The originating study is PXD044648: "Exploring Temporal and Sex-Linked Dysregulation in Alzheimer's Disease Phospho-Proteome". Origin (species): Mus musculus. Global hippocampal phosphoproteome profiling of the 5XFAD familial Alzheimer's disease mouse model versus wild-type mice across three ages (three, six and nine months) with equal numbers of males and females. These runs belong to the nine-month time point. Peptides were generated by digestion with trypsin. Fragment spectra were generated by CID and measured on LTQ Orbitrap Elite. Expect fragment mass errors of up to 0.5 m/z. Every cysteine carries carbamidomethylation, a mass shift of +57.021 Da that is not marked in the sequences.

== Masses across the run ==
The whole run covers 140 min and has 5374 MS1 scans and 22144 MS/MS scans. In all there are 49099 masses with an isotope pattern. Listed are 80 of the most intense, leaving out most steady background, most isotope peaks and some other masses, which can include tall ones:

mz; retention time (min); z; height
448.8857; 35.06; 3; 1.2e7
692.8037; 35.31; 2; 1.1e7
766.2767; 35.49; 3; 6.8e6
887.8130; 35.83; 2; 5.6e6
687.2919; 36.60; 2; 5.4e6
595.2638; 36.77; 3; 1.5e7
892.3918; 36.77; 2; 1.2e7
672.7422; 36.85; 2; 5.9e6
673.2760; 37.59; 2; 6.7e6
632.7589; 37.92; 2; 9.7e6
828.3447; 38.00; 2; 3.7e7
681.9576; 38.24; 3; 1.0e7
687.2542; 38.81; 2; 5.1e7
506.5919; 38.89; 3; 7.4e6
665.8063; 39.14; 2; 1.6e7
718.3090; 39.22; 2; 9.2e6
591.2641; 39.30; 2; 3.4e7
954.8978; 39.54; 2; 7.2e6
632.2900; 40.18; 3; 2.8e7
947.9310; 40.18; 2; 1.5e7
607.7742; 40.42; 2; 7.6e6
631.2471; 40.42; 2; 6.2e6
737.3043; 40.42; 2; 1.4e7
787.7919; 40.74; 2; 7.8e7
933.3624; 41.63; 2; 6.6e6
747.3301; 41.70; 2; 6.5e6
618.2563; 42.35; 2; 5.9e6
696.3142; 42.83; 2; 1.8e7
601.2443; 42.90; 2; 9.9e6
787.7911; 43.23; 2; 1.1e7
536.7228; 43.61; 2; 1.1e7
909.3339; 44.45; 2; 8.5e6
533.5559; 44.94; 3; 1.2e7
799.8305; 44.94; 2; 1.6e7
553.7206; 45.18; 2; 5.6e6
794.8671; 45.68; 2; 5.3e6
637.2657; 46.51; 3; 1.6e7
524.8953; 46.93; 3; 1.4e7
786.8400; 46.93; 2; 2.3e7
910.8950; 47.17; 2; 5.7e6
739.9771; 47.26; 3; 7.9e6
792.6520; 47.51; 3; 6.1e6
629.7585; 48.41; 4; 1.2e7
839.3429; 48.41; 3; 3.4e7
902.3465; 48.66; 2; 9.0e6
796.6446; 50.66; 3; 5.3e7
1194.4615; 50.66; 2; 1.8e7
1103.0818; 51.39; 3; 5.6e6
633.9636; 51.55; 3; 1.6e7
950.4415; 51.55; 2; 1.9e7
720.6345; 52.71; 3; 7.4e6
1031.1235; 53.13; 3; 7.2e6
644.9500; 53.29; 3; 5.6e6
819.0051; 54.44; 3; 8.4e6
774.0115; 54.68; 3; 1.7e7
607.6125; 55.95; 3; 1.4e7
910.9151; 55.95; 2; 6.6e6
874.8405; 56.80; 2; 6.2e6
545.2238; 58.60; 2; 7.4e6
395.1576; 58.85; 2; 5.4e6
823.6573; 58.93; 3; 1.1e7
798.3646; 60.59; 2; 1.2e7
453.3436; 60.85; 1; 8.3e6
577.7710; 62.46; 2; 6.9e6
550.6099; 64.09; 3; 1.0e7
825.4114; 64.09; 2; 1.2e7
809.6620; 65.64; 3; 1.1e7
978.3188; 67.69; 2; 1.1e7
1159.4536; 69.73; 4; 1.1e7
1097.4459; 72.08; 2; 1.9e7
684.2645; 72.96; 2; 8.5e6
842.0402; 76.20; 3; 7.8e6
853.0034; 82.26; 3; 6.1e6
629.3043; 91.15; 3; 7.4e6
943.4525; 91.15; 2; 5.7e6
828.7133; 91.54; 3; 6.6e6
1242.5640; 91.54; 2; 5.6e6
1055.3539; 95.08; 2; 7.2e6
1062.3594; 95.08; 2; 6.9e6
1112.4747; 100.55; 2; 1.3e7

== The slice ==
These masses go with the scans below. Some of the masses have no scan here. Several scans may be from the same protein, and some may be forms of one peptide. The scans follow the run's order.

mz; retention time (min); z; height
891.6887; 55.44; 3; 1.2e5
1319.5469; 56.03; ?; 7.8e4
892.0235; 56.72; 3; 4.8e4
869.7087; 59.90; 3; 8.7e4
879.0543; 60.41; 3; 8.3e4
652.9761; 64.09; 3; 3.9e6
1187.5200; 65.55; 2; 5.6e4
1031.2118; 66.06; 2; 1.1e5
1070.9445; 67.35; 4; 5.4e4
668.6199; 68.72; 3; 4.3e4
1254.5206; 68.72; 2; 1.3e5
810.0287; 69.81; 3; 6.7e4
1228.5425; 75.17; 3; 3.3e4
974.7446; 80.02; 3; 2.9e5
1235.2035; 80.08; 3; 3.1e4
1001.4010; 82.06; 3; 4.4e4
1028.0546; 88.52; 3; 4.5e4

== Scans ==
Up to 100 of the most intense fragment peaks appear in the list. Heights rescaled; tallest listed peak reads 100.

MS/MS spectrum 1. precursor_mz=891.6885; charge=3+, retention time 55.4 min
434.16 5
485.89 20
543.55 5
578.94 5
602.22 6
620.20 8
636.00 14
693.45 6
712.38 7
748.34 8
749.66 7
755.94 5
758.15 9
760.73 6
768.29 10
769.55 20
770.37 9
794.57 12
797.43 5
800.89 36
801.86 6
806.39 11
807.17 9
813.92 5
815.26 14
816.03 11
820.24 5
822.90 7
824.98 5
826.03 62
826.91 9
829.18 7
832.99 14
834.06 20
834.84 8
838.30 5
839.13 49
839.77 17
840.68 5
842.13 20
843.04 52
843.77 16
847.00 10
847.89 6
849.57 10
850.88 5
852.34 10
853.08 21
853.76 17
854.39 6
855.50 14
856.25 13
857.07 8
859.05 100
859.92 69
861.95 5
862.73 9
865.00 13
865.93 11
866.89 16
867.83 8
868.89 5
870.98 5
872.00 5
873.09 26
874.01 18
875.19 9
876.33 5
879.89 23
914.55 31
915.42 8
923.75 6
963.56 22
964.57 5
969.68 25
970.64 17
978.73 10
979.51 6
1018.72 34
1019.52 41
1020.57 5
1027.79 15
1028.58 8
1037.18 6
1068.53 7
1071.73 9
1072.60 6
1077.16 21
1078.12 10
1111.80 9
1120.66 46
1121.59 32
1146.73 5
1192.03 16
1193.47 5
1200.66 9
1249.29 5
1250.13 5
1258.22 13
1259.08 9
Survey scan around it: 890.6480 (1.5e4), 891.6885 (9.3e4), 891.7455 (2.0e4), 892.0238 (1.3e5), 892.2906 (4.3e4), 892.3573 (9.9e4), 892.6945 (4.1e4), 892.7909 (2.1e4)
Fragment ions: 485.89 = y(7)++; 758.15 = y(12)++; 815.26 = y(13)++ +D; 873.09 = y(14)++ +D; 963.56 = y(15)++ +T[Phospho]; 1077.16 = y(17)++ +VQ; 1120.66 = y(18)++ +S; 1200.66 = y(19)++ +C; 800.89 = y(19)+++; 1258.22 = y(20)++ +D; 839.13 = y(20)+++; 434.16 = b(4); 620.20 = b(6) +SV; 748.34 = b(7) +Q; 852.34 = b(15)++; 914.55 = y(15)-H3PO4++; 1071.73 = y(18)-H3PO4++; 602.22 = b(6)-H2O; 636.00 = y(10)++ or b(11)-H2O++; 859.05 = prec-H3PO4+++
Likeliest peptide: SADCSVQT[Phospho]DDEDNADWEQPVRR (98%)
Protein: Protein bassoon (Bsn, O88737)

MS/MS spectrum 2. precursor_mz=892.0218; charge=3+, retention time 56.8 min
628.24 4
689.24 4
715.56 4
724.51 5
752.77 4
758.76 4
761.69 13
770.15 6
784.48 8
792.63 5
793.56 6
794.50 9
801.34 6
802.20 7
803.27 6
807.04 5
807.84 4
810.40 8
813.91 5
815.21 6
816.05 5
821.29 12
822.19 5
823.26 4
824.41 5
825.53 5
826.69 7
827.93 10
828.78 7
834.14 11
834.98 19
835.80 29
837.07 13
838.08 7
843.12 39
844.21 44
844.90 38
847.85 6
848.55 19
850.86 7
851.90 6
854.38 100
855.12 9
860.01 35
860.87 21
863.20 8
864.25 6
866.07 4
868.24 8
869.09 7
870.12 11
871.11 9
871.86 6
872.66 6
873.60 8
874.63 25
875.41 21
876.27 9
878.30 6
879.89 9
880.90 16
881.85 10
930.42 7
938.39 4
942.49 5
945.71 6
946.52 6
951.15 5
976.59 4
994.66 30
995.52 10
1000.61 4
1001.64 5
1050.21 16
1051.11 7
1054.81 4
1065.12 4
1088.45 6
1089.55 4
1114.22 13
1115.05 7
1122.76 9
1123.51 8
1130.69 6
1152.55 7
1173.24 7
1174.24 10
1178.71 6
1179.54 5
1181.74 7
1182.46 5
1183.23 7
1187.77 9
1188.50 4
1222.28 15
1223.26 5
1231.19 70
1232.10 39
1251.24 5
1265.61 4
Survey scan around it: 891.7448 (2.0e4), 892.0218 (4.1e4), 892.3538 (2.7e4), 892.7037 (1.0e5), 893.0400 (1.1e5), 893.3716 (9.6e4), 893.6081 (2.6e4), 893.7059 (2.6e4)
Fragment ions: 628.24 = y(5); 1000.61 = y(8) +ADW; 1122.76 = y(18)++
Likeliest peptide: RSADCS[Phospho]VQTDDEDNADWEQPVR with an M+1 precursor (15%); alternatively RS[Phospho]ADCSVQTDDEDNADWEQPVR with an M+1 precursor (10%)
The doubt is over which residue is modified.
Protein: Protein bassoon (Bsn, O88737), if the peptide is right

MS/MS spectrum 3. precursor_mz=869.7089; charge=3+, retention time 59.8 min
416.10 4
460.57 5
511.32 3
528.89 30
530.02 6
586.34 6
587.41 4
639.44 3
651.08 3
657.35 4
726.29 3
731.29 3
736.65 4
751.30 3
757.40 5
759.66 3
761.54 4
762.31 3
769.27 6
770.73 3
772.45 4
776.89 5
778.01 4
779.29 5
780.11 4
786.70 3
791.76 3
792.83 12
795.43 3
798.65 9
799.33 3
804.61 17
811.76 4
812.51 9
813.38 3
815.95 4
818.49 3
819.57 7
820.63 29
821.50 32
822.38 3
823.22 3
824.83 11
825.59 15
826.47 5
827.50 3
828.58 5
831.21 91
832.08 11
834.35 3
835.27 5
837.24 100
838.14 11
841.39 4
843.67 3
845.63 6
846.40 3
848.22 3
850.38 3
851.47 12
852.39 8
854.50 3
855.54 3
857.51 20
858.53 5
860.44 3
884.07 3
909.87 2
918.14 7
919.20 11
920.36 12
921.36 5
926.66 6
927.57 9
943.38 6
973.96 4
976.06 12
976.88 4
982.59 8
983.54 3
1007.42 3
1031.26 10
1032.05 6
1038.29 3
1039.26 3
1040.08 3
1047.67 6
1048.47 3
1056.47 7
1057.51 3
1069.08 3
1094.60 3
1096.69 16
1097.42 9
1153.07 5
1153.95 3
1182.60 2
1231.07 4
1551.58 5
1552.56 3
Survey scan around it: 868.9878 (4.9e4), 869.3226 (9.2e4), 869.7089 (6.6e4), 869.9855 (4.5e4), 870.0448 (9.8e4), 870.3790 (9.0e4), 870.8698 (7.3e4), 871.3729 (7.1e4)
Fragment ions: 831.21 = y(7); 1056.47 = y(9) +PK; 976.06 = y(16)++; 1096.69 = y(18)++ +LQ; 792.83 = y(20)+++ +AL; 821.50 = y(21)+++ +S; 657.35 = b(7); 1039.26 = b(10) +S[Phospho]QS; 824.83 = b(15)++; 726.29 = b(8)-H3PO4; 528.89 = y(9)++ or b(6); 1031.26 = y(17)-NH3++ or y(17)-H2O++; 837.24 = prec-H3PO4+++; 832.08 = y(7) isotope; 1057.51 = y(9) isotope
Likeliest peptide: SGSALLQS[Phospho]QSS[Phospho]TEDPKDEPTELK (35%); alternatively SGSALLQS[Phospho]QS[Phospho]STEDPKDEPTELK (15%); alternatively SGSALLQSQS[Phospho]S[Phospho]TEDPKDEPTELK (15%); alternatively SGSALLQS[Phospho]QSST[Phospho]EDPKDEPTELK (15%)
The doubt is over which residue is modified.
Protein: E3 ubiquitin-protein ligase BRE1A (Rnf20, Q5DTM8), if the peptide is right

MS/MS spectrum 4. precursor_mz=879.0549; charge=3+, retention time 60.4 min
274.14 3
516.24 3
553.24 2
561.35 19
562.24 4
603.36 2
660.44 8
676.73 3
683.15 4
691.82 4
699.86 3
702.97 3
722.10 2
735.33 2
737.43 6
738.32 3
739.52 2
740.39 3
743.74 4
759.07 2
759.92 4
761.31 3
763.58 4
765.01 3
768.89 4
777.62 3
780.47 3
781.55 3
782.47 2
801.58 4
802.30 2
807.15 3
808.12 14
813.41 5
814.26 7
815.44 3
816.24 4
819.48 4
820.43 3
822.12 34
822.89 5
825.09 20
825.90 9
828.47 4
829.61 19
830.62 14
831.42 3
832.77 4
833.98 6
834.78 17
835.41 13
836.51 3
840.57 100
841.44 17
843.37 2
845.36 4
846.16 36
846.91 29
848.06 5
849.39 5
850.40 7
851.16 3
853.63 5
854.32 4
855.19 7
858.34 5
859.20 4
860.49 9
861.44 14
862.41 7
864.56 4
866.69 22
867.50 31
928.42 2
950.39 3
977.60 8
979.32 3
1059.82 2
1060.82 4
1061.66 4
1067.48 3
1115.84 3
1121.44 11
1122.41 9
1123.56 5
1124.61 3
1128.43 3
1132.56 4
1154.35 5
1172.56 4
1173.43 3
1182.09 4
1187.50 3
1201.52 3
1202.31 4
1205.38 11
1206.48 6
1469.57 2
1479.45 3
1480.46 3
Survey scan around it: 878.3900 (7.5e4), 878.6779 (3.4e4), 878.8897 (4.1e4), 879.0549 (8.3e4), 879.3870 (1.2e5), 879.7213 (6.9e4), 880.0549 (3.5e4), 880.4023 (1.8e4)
Fragment ions: 274.14 = y(2) +VR; 737.43 = y(6); 866.69 = y(7) +E; 1121.44 = y(10) +PSA; 561.35 = y(10)++; 660.44 = y(12)++ +PT; 977.60 = y(17)++; 761.31 = b(7)-H2O; 846.16 = prec-H3PO4+++; 738.32 = y(6) isotope; 1122.41 = y(10) isotope
Likeliest peptide: QSLGES[Phospho]PRTLS[Phospho]PTPSAEGYQDVR (75%); alternatively QS[Phospho]LGESPRTLS[Phospho]PTPSAEGYQDVR (15%); alternatively QSLGES[Phospho]PRTLSPT[Phospho]PSAEGYQDVR (5%)
The doubt is over which residue is modified.
Protein: Actin-binding LIM protein 1 (Ablim1, Q8K4G5)

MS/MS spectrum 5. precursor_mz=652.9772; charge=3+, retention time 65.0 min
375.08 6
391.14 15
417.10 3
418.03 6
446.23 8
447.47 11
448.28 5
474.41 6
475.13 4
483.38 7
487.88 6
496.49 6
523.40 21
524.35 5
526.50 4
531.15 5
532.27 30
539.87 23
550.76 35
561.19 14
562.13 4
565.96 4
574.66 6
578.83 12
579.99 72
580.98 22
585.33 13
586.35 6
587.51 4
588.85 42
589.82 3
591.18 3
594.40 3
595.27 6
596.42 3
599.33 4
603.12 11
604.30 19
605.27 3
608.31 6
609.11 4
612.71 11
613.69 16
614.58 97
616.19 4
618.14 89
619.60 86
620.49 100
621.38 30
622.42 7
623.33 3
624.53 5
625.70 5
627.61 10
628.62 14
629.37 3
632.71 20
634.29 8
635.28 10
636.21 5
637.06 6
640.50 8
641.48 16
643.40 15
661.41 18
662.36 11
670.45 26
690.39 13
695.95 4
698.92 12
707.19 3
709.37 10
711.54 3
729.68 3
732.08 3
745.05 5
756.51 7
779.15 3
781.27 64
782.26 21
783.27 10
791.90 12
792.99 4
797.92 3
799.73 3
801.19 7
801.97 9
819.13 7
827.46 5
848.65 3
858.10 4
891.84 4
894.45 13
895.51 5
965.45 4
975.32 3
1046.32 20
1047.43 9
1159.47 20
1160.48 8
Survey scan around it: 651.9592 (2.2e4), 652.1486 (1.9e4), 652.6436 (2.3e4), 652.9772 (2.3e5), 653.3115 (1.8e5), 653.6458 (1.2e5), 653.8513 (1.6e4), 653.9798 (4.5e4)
Fragment ions: 375.08 = y(3) +AER; 446.23 = y(4) +A; 561.19 = y(5) +D; 618.14 = y(6) +G; 781.27 = y(7) +Y; 391.14 = y(7)++; 625.70 = y(11)++; 709.37 = y(12)++ +S[Phospho]; 532.27 = b(9)++; 588.85 = b(10)++ +L; 670.45 = b(11)++ +Y; 698.92 = b(12)++ +G; 791.90 = b(14)++ +DA; 661.41 = b(11)-H2O++; 447.47 = y(8)++ or b(8)-H3PO4++; 894.45 = y(8) or b(8)-H3PO4; 620.49 = prec-H3PO4+++; 562.13 = y(5) isotope; 782.26 = y(7) isotope
Likeliest peptide: QNLLAS[Phospho]REALYGDAAER (99%)
Protein: Voltage-dependent P/Q-type calcium channel subunit alpha-1A (Cacna1a, P97445)

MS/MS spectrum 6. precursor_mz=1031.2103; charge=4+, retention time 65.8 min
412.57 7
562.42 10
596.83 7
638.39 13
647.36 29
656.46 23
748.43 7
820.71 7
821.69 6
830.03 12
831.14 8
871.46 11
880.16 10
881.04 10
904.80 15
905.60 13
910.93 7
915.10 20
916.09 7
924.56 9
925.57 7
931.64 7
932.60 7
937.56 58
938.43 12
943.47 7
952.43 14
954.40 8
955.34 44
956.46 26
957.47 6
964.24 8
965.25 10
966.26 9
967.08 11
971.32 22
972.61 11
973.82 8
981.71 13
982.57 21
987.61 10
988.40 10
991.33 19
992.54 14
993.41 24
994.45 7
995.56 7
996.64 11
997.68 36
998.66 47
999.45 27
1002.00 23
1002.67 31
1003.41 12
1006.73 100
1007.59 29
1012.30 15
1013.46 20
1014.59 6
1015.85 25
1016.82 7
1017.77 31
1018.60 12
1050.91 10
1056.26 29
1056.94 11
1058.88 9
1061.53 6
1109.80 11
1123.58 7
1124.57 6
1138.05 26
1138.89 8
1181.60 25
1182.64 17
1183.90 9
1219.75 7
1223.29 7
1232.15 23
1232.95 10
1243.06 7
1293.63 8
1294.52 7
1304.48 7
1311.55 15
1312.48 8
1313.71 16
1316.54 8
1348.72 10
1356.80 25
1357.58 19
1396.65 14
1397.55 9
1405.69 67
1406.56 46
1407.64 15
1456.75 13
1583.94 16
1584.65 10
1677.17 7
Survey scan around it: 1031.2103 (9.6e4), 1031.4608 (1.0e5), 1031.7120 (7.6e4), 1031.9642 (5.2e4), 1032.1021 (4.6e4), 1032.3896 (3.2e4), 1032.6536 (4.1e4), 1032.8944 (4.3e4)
Fragment ions: 971.32 = y(8); 1058.88 = y(19)++; 1109.80 = y(20)++ +T; 1138.05 = y(21)++ +G; 1181.60 = y(22)++ +S; 1232.15 = y(23)++ +T; 1313.71 = y(24)++ +Y; 1405.69 = y(26)++ +PS; 937.56 = y(26)+++; 1583.94 = y(30)++; 1056.26 = y(30)+++; 955.34 = b(9); 1123.58 = b(11) +PA; 562.42 = b(11)++; 1311.55 = b(13) +ST; 656.46 = b(13)++; 748.43 = b(15)++ +PS; 830.03 = b(16)++ +Y; 952.43 = b(19)++ +TSG; 1002.67 = b(20)++ +T; 954.40 = y(8)-NH3; 943.47 = b(19)-H2O++; 1356.80 = y(26)-H3PO4++ or y(25)++; 1006.73 = prec-H3PO4++++; 956.46 = b(9) isotope; 1124.57 = b(11) isotope; 1312.48 = b(13) isotope
Likeliest peptide: SRGEHSSTLPASTPSYTSGTSPTSLSSLEEDSDSS[Phospho]PSRR with an M+1 precursor (40%); alternatively SRGEHSSTLPASTPSYTSGTSPTSLSSLEEDSDSSPS[Phospho]RR with an M+1 precursor (10%); alternatively SRGEHSSTLPASTPSYTSGTSPTSLSSLEEDSDS[Phospho]SPSRR with an M+1 precursor (10%); alternatively SRGEHSSTLPASTPSYTSGTSPTSLSSLEEDS[Phospho]DSSPSRR with an M+1 precursor (10%)
The doubt is over which residue is modified.
Protein: Protein bassoon (Bsn, O88737), if the peptide is right

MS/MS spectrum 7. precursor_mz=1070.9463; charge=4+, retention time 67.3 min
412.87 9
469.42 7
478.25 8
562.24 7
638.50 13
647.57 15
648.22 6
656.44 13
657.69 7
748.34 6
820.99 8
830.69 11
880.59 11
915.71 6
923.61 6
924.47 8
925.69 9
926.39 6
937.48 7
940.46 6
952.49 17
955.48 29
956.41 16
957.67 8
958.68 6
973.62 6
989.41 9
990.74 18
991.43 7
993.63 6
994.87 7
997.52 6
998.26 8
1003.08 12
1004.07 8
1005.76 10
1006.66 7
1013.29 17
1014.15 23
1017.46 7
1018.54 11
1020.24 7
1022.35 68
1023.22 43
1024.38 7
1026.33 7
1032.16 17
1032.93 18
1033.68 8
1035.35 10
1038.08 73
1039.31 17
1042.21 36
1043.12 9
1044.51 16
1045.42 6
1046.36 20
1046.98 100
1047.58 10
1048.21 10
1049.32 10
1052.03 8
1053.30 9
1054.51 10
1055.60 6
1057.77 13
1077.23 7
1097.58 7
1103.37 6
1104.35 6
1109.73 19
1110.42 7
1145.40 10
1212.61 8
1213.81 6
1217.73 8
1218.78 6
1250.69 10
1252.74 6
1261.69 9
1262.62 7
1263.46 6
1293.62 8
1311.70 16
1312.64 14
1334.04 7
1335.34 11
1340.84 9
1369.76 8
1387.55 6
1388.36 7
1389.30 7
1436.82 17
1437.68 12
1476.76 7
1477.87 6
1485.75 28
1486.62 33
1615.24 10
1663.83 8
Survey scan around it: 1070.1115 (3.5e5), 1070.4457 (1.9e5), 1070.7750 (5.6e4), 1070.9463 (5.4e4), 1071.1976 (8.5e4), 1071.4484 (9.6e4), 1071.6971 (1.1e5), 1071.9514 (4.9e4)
Fragment ions: none
Likeliest peptide: unidentified

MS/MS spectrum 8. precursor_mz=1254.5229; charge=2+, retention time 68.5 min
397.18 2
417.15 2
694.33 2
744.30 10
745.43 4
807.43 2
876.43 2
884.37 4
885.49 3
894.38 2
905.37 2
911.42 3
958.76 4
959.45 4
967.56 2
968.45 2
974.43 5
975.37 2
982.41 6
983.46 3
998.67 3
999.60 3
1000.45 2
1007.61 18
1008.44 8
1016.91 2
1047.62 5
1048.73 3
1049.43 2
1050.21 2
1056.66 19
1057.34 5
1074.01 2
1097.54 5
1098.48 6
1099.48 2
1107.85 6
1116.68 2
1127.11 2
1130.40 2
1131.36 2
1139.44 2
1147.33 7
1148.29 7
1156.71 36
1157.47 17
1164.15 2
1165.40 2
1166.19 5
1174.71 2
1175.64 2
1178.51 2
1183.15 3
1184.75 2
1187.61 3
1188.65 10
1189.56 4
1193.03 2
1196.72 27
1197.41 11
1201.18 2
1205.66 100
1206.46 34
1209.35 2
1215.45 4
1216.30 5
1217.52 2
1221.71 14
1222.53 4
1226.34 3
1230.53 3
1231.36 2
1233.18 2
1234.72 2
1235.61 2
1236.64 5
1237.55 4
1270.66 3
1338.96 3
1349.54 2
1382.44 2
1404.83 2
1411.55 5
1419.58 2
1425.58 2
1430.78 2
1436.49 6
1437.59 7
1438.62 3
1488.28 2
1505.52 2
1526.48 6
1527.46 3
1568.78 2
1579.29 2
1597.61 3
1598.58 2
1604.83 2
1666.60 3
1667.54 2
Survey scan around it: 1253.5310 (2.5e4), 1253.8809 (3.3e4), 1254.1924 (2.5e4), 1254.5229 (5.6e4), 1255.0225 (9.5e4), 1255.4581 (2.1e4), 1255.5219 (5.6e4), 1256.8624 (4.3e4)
Fragment ions: 417.15 = y(3) +ELR; 744.30 = y(6) +PTE; 911.42 = y(7) +S[Phospho]; 982.41 = y(8) +A; 1097.54 = y(9) +D; 1226.34 = y(10) +E; 1436.49 = y(12) +PI; 1056.66 = y(18)++; 397.18 = b(3) +SKT[Phospho]; 905.37 = b(8); 1411.55 = b(12); 1526.48 = b(13) +D; 1597.61 = b(14) +A; 884.37 = y(8)-H3PO4; 1209.35 = y(10)-NH3; 1505.52 = y(13)-H3PO4; 694.33 = b(7)-H3PO4; 807.43 = b(8)-H3PO4; 974.43 = b(9)-H3PO4; 1666.60 = b(15)-H3PO4; 1007.61 = y(18)-H3PO4++ or y(17)++; 1205.66 = prec-H3PO4++; 745.43 = y(6) isotope; 885.49 = y(8)-H3PO4 isotope; 975.37 = b(9)-H3PO4 isotope; 983.46 = y(8) isotope; 1527.46 = b(13) isotope; 1598.58 = b(14) isotope; 1667.54 = b(15)-H3PO4 isotope
Likeliest peptide: SKT[Phospho]PPSNLS[Phospho]PIEDAS[Phospho]PTEELR (60%); alternatively S[Phospho]KTPPSNLS[Phospho]PIEDAS[Phospho]PTEELR (35%)
The doubt is over which residue is modified.
Protein: Protein bassoon (Bsn, O88737)

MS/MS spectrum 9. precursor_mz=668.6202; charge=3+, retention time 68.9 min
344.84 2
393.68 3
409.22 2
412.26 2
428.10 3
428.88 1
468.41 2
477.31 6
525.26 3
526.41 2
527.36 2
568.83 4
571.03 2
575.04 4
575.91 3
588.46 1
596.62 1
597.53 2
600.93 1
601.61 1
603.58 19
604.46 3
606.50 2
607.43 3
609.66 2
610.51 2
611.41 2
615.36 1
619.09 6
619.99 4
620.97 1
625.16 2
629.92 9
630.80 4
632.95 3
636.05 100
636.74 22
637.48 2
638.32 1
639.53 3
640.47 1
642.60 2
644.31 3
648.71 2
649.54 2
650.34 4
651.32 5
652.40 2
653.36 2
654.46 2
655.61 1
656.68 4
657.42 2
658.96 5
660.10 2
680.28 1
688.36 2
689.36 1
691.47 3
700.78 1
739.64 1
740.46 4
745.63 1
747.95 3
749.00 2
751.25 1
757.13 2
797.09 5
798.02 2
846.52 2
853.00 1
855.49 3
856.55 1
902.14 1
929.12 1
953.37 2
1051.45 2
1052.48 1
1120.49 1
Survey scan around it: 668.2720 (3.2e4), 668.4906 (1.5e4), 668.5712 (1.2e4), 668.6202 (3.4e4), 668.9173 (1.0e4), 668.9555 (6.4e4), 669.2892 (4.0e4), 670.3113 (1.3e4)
Fragment ions: 953.37 = y(7); 740.46 = y(11)++; 846.52 = y(13)++ +VL; 525.26 = b(5); 691.47 = y(11)-H3PO4++; 747.95 = y(12)-H3PO4++; 636.05 = prec-H3PO4+++
Likeliest peptide: SPQVLYS[Phospho]PVS[Phospho]PLS[Phospho]PHR (90%); alternatively SPQVLY[Phospho]SPVS[Phospho]PLS[Phospho]PHR (5%)
The doubt is over which residue is modified.
Protein: Protein bassoon (Bsn, O88737)

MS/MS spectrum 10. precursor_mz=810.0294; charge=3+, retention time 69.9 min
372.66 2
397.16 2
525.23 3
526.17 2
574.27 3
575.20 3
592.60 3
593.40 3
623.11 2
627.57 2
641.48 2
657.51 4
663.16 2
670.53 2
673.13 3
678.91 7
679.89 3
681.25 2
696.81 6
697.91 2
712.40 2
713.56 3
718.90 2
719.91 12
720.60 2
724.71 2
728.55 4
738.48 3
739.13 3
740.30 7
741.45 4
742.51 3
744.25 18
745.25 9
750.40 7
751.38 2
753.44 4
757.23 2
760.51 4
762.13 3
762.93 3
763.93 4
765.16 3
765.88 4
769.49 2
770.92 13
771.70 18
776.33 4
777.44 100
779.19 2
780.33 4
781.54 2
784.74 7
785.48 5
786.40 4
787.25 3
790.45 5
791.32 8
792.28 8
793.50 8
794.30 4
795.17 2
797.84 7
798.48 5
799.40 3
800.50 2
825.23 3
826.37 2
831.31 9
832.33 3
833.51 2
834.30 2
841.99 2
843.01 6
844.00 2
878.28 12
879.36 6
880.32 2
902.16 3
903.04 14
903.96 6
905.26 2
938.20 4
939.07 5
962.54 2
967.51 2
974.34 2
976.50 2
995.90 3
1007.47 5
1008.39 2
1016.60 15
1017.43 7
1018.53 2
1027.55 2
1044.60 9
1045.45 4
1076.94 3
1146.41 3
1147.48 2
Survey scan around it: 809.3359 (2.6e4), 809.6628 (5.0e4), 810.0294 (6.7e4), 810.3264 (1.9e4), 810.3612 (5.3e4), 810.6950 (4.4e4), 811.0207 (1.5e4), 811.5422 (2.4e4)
Fragment ions: 744.25 = y(6); 831.31 = y(7) +S; 1146.41 = y(10) +EDA; 1016.60 = y(18)++; 792.28 = b(7); 905.26 = b(8) +L; 974.34 = b(9)-H3PO4; 750.40 = b(14)-H3PO4++; 777.44 = prec-H3PO4+++; 745.25 = y(6) isotope; 832.33 = y(7) isotope; 1147.48 = y(10) isotope
Likeliest peptide: S[Phospho]KTPPSNLS[Phospho]PIEDASPTEELR (60%); alternatively SKT[Phospho]PPSNLS[Phospho]PIEDASPTEELR (30%)
The doubt is over which residue is modified.
Protein: Protein bassoon (Bsn, O88737)

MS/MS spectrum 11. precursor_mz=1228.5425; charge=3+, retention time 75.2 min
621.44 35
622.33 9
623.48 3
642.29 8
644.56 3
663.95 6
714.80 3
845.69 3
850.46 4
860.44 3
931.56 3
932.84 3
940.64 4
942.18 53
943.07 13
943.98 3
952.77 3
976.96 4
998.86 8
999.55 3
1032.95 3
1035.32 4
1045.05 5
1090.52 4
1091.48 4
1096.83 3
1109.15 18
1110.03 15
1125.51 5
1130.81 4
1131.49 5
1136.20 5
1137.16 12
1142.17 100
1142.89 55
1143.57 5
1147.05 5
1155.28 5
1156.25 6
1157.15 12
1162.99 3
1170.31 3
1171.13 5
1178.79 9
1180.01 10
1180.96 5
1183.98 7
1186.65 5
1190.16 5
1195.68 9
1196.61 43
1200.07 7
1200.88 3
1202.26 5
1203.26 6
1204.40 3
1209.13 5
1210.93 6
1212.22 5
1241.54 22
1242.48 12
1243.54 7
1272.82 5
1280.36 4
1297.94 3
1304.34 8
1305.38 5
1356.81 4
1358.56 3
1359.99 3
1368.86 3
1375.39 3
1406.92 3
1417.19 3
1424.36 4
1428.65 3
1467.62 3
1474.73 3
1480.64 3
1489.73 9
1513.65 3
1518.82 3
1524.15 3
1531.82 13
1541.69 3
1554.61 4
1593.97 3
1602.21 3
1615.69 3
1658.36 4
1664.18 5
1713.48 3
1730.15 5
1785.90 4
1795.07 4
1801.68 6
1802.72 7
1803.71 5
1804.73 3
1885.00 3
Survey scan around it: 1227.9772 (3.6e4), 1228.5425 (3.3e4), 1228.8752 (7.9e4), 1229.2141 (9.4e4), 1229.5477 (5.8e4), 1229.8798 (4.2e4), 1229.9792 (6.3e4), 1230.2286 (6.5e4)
Fragment ions: 860.44 = y(8); 1241.54 = y(13); 1785.90 = y(18); 942.18 = y(19)++ +P; 1304.34 = y(27)++; 1368.86 = y(28)++ +E; 1531.82 = y(31)++ +PTQ; 1142.17 = y(34)+++ +PPS[Phospho]; 1375.39 = b(13); 1801.68 = b(17); 621.44 = y(13)++ or b(6)-H3PO4; 1242.48 = y(13) isotope; 1802.72 = b(17) isotope
Likeliest peptide: MEPPS[Phospho]PTQEGGPSQNALPSTQLDPGGGLMAHEGGMK (90%)
Protein: Voltage-dependent P/Q-type calcium channel subunit alpha-1A (Cacna1a, P97445)

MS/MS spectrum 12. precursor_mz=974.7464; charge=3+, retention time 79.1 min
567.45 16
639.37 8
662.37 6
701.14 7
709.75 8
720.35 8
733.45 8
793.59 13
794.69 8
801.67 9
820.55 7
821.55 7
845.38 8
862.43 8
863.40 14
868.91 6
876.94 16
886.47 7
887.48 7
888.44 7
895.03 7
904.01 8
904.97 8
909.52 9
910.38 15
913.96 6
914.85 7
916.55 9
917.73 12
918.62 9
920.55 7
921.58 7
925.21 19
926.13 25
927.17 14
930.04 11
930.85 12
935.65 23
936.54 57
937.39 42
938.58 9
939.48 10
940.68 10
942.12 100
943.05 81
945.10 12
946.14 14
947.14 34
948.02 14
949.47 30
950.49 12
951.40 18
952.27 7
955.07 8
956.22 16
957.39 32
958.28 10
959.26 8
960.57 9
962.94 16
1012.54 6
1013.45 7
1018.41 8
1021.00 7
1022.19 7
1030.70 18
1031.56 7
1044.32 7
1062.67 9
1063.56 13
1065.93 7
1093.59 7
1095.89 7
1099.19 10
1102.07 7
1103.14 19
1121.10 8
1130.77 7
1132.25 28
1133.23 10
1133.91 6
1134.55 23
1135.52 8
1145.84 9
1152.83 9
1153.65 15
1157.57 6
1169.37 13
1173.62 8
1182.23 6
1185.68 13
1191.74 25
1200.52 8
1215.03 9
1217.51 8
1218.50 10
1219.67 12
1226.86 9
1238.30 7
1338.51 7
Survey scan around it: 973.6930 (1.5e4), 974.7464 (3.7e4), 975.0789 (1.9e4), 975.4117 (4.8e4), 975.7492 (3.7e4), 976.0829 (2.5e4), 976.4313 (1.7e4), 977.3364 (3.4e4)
Fragment ions: 733.45 = y(7); 820.55 = y(8) +S; 949.47 = y(9) +E; 793.59 = y(15)++; 947.14 = y(18)++ +PPL; 1030.70 = y(19)++ +S[Phospho]; 1226.86 = y(23)++; 863.40 = b(8); 895.03 = b(17)-H3PO4++; 942.12 = prec-H3PO4+++; 950.49 = y(9) isotope
Likeliest peptide: GYSYFTGSS[Phospho]PPLS[Phospho]PSTPSESPTFSPGK (55%); alternatively GYS[Phospho]YFTGSSPPLS[Phospho]PSTPSESPTFSPGK (10%); alternatively GYSYFT[Phospho]GSSPPLS[Phospho]PSTPSESPTFSPGK (5%)
The doubt is over which residue is modified.
Protein: Protein bassoon (Bsn, O88737), if the peptide is right

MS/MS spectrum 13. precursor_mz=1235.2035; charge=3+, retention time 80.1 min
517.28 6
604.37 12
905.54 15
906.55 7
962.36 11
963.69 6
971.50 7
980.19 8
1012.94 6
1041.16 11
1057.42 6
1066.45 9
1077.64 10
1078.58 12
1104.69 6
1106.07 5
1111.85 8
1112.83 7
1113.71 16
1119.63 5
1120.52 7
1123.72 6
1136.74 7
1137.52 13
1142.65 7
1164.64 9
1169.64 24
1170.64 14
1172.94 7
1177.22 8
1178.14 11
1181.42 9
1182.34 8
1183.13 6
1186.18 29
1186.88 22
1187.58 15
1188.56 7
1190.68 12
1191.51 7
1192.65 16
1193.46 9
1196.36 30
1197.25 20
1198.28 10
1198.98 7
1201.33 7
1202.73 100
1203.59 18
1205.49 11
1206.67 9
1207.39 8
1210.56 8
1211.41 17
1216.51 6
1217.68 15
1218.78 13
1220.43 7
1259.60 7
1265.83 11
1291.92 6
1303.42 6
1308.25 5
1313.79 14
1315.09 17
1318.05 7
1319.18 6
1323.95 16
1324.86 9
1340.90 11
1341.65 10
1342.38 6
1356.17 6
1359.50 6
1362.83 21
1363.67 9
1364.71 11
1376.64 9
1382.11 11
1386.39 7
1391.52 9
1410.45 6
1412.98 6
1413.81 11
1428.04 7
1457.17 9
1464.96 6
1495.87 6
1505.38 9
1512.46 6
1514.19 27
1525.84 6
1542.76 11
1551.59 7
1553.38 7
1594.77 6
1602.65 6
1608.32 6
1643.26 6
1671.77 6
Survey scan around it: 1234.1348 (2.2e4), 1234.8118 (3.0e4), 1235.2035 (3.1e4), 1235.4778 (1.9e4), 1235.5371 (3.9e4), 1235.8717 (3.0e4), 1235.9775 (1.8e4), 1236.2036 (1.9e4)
Fragment ions: 517.28 = y(5); 604.37 = y(6) +S; 905.54 = y(9) +STI; 1077.64 = y(11) +TA; 1192.65 = y(12) +D; 1187.58 = y(23)++; 1362.83 = y(26)++ +PRP; 1457.17 = y(28)++ +ST; 1514.19 = y(30)++ +GG; 980.19 = b(10); 1671.77 = b(16); 1106.07 = b(21)++; 1364.71 = b(26)++; 1464.96 = y(30)-H3PO4++; 962.36 = b(10)-H2O; 1216.51 = b(12)-NH3; 1205.49 = a(12); 1207.39 = b(23)++ or b(24)-H3PO4++; 1202.73 = prec-H3PO4+++; 906.55 = y(9) isotope; 1193.46 = y(12) isotope
Likeliest peptide: SADECDGGSTPRPPEDSLS[Phospho]GDSDVDTASTISLLSGK (40%); alternatively SADECDGGSTPRPPEDS[Phospho]LSGDSDVDTASTISLLSGK (35%); alternatively SADECDGGSTPRPPEDSLSGDS[Phospho]DVDTASTISLLSGK (15%)
The doubt is over which residue is modified.
Protein: Centrosomal protein of 170 kDa protein B (Cep170b, Q80U49)

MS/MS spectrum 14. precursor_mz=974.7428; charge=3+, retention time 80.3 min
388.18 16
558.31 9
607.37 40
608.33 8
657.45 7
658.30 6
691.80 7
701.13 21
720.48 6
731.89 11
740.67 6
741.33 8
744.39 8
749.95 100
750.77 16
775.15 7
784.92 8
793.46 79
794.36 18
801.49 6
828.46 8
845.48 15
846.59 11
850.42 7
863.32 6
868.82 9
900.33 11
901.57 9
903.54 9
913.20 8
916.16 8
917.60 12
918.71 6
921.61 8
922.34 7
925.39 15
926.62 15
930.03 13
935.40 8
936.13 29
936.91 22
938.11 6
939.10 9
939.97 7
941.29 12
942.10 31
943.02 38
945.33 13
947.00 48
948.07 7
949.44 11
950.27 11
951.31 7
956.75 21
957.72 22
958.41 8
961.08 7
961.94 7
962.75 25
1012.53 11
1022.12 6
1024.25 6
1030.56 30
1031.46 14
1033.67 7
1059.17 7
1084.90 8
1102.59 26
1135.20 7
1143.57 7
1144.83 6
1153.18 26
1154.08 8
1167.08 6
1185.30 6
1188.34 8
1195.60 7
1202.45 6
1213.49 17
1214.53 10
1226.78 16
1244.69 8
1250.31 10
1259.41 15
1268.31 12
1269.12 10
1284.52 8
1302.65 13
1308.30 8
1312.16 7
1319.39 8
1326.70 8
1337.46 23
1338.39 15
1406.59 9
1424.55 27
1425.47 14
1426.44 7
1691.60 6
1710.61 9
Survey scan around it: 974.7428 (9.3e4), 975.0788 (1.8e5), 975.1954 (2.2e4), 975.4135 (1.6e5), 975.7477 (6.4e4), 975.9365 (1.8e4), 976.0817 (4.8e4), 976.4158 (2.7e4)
Fragment ions: 388.18 = y(4); 900.33 = y(8); 1213.49 = y(11) +PSE; 607.37 = y(11)++; 749.95 = y(14)++ +PST; 793.46 = y(15)++ +S; 947.00 = y(18)++ +PPL; 1030.56 = y(19)++ +S[Phospho]; 1102.59 = y(21)++ +GS; 1153.18 = y(22)++ +T; 1226.78 = y(23)++ +F; 1308.30 = y(24)++ +Y; 863.32 = b(8); 1337.46 = b(12); 1424.55 = b(13) +S; 1268.31 = b(23)++; 558.31 = y(11)-H3PO4++; 744.39 = y(15)-H3PO4++; 1406.59 = b(13)-H2O; 1691.60 = b(16)-H2O; 1302.65 = b(24)-H2O++ or y(25)-H3PO4++; 942.10 = prec-H3PO4+++; 1214.53 = y(11) isotope; 1338.39 = b(12) isotope; 1425.47 = b(13) isotope
Likeliest peptide: GYSYFTGSS[Phospho]PPLSPSTPSES[Phospho]PTFSPGK (65%); alternatively GYSYFT[Phospho]GSSPPLSPSTPSES[Phospho]PTFSPGK (5%); alternatively GYSYFTGSS[Phospho]PPLSPSTPSESPTFS[Phospho]PGK (5%)
The doubt is over which residue is modified.
Protein: Protein bassoon (Bsn, O88737), if the peptide is right

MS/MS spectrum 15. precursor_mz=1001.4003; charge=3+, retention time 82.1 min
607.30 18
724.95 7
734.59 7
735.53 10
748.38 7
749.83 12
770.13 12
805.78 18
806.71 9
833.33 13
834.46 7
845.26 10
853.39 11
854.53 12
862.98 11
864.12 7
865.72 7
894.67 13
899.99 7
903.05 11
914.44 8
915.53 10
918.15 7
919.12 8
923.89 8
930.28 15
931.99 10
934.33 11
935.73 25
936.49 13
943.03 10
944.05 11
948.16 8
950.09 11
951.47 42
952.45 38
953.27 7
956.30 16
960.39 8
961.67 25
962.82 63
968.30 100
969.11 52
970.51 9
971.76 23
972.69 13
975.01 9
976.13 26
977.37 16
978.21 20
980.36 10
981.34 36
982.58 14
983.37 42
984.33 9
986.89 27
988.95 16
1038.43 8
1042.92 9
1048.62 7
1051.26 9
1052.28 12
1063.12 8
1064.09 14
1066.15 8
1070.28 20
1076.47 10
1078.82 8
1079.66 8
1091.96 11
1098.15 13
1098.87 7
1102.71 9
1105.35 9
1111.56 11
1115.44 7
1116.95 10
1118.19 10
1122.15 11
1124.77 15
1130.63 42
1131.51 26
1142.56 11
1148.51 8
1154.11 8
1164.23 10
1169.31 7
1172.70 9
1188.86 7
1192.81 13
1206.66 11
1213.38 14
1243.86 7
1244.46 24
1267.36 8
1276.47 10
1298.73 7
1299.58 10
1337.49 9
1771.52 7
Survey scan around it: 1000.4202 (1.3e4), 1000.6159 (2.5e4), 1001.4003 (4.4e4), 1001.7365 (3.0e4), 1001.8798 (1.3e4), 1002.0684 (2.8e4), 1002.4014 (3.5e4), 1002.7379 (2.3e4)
Fragment ions: 1213.38 = y(11); 607.30 = y(11)++; 749.83 = y(14)++ +PST; 833.33 = y(15)++ +S[Phospho]; 986.89 = y(18)++ +PPL; 1070.28 = y(19)++ +S[Phospho]; 1142.56 = y(21)++ +GS; 1337.49 = b(12); 944.05 = b(17)++; 1052.28 = b(19)++ +SE; 1115.44 = y(11)-H3PO4; 748.38 = a(7); 845.26 = b(8)-H2O or b(15)++; 968.30 = prec-H3PO4+++
Likeliest peptide: GYSYFTGSS[Phospho]PPLS[Phospho]PSTPSES[Phospho]PTFSPGK (25%); alternatively GYSYFTGSS[Phospho]PPLS[Phospho]PSTPSESPTFS[Phospho]PGK (20%); alternatively GYSYFTGSS[Phospho]PPLS[Phospho]PSTPS[Phospho]ESPTFSPGK (15%)
The doubt is over which residue is modified.
Protein: Protein bassoon (Bsn, O88737), if the peptide is right

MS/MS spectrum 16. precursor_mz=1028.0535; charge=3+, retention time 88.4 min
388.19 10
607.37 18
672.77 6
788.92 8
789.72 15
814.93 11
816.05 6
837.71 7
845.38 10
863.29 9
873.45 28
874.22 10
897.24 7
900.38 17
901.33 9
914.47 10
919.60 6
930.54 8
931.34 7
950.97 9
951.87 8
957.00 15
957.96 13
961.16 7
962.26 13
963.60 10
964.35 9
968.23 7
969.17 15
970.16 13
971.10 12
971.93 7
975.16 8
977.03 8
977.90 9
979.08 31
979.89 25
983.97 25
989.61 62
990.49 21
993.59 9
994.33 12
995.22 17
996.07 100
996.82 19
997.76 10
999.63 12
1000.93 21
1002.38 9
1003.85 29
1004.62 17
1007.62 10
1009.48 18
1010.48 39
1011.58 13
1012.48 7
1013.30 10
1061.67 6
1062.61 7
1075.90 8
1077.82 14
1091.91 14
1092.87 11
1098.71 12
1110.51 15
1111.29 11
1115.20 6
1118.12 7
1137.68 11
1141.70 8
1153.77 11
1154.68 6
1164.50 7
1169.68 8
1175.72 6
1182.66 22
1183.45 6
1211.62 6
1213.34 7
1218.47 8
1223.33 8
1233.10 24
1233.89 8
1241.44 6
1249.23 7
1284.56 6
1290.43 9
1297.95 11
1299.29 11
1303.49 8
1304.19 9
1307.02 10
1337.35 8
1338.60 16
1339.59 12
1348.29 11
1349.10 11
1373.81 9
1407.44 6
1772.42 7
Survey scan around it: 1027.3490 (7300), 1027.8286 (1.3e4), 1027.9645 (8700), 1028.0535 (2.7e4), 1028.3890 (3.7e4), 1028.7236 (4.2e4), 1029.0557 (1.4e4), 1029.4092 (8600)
Fragment ions: 388.19 = y(4); 900.38 = y(8); 1213.34 = y(11) +PSE; 607.37 = y(11)++; 789.72 = y(14)++ +PST[Phospho]; 873.45 = y(15)++ +S[Phospho]; 1110.51 = y(19)++; 1153.77 = y(20)++ +S; 1182.66 = y(21)++ +G; 1233.10 = y(22)++ +T; 863.29 = b(8); 1337.35 = b(12); 983.97 = b(17)++; 1091.91 = b(19)++ +SE; 1348.29 = b(23)++; 1061.67 = y(19)-H3PO4++; 1299.29 = b(23)-H3PO4++; 1002.38 = a(9); 901.33 = y(8) isotope
Likeliest peptide: GYSYFTGSS[Phospho]PPLS[Phospho]PST[Phospho]PSES[Phospho]PTFSPGK (50%); alternatively GYSYFTGSS[Phospho]PPLS[Phospho]PS[Phospho]TPSES[Phospho]PTFSPGK (35%)
The doubt is over which residue is modified.
Protein: Protein bassoon (Bsn, O88737)

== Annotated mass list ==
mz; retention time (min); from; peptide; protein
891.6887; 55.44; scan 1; SADCSVQT[Phospho]DDEDNADWEQPVRR; Bsn
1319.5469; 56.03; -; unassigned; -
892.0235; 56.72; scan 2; RSADCS[Phospho]VQTDDEDNADWEQPVR with an M+1 precursor (only a guess); Bsn, if the peptide is right
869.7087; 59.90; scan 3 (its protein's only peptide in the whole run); SGSALLQS[Phospho]QSS[Phospho]TEDPKDEPTELK (only a guess); Rnf20, if the peptide is right (rests on one peptide)
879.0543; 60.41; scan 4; QSLGES[Phospho]PRTLS[Phospho]PTPSAEGYQDVR (site uncertain); Ablim1
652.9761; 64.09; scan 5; QNLLAS[Phospho]REALYGDAAER; Cacna1a
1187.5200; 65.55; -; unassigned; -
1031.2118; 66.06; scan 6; SRGEHSSTLPASTPSYTSGTSPTSLSSLEEDSDSS[Phospho]PSRR with an M+1 precursor (only a guess); Bsn, if the peptide is right
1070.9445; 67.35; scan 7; unassigned; -
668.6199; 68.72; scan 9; SPQVLYS[Phospho]PVS[Phospho]PLS[Phospho]PHR (site uncertain); Bsn
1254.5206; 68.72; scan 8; SKT[Phospho]PPSNLS[Phospho]PIEDAS[Phospho]PTEELR (site uncertain); Bsn
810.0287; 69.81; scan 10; S[Phospho]KTPPSNLS[Phospho]PIEDASPTEELR (site uncertain); Bsn
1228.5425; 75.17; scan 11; MEPPS[Phospho]PTQEGGPSQNALPSTQLDPGGGLMAHEGGMK; Cacna1a
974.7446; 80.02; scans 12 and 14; GYSYFTGSS[Phospho]PPLSPSTPSES[Phospho]PTFSPGK (uncertain); Bsn, if the peptide is right
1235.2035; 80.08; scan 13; SADECDGGSTPRPPEDSLS[Phospho]GDSDVDTASTISLLSGK (site uncertain); Cep170b
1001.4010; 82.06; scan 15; GYSYFTGSS[Phospho]PPLS[Phospho]PSTPSES[Phospho]PTFSPGK (only a guess); Bsn, if the peptide is right
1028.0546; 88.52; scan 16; GYSYFTGSS[Phospho]PPLS[Phospho]PST[Phospho]PSES[Phospho]PTFSPGK (site uncertain); Bsn

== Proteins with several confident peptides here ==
- Scans 1, 8, 9, 10 and 16: 4 peptides of Protein bassoon (Bsn, O88737). These scans cover residues 1100-1120, 1474-1500, 2615-2636 and 2799-2814 of its 3942 residues. Scans 2, 6, 12, 14 and 15 may belong here too.
- Scans 5 and 11: 2 peptides of Voltage-dependent P/Q-type calcium channel subunit alpha-1A (Cacna1a, P97445). These scans cover residues 787-803 and 1942-1977 of its 2368 residues.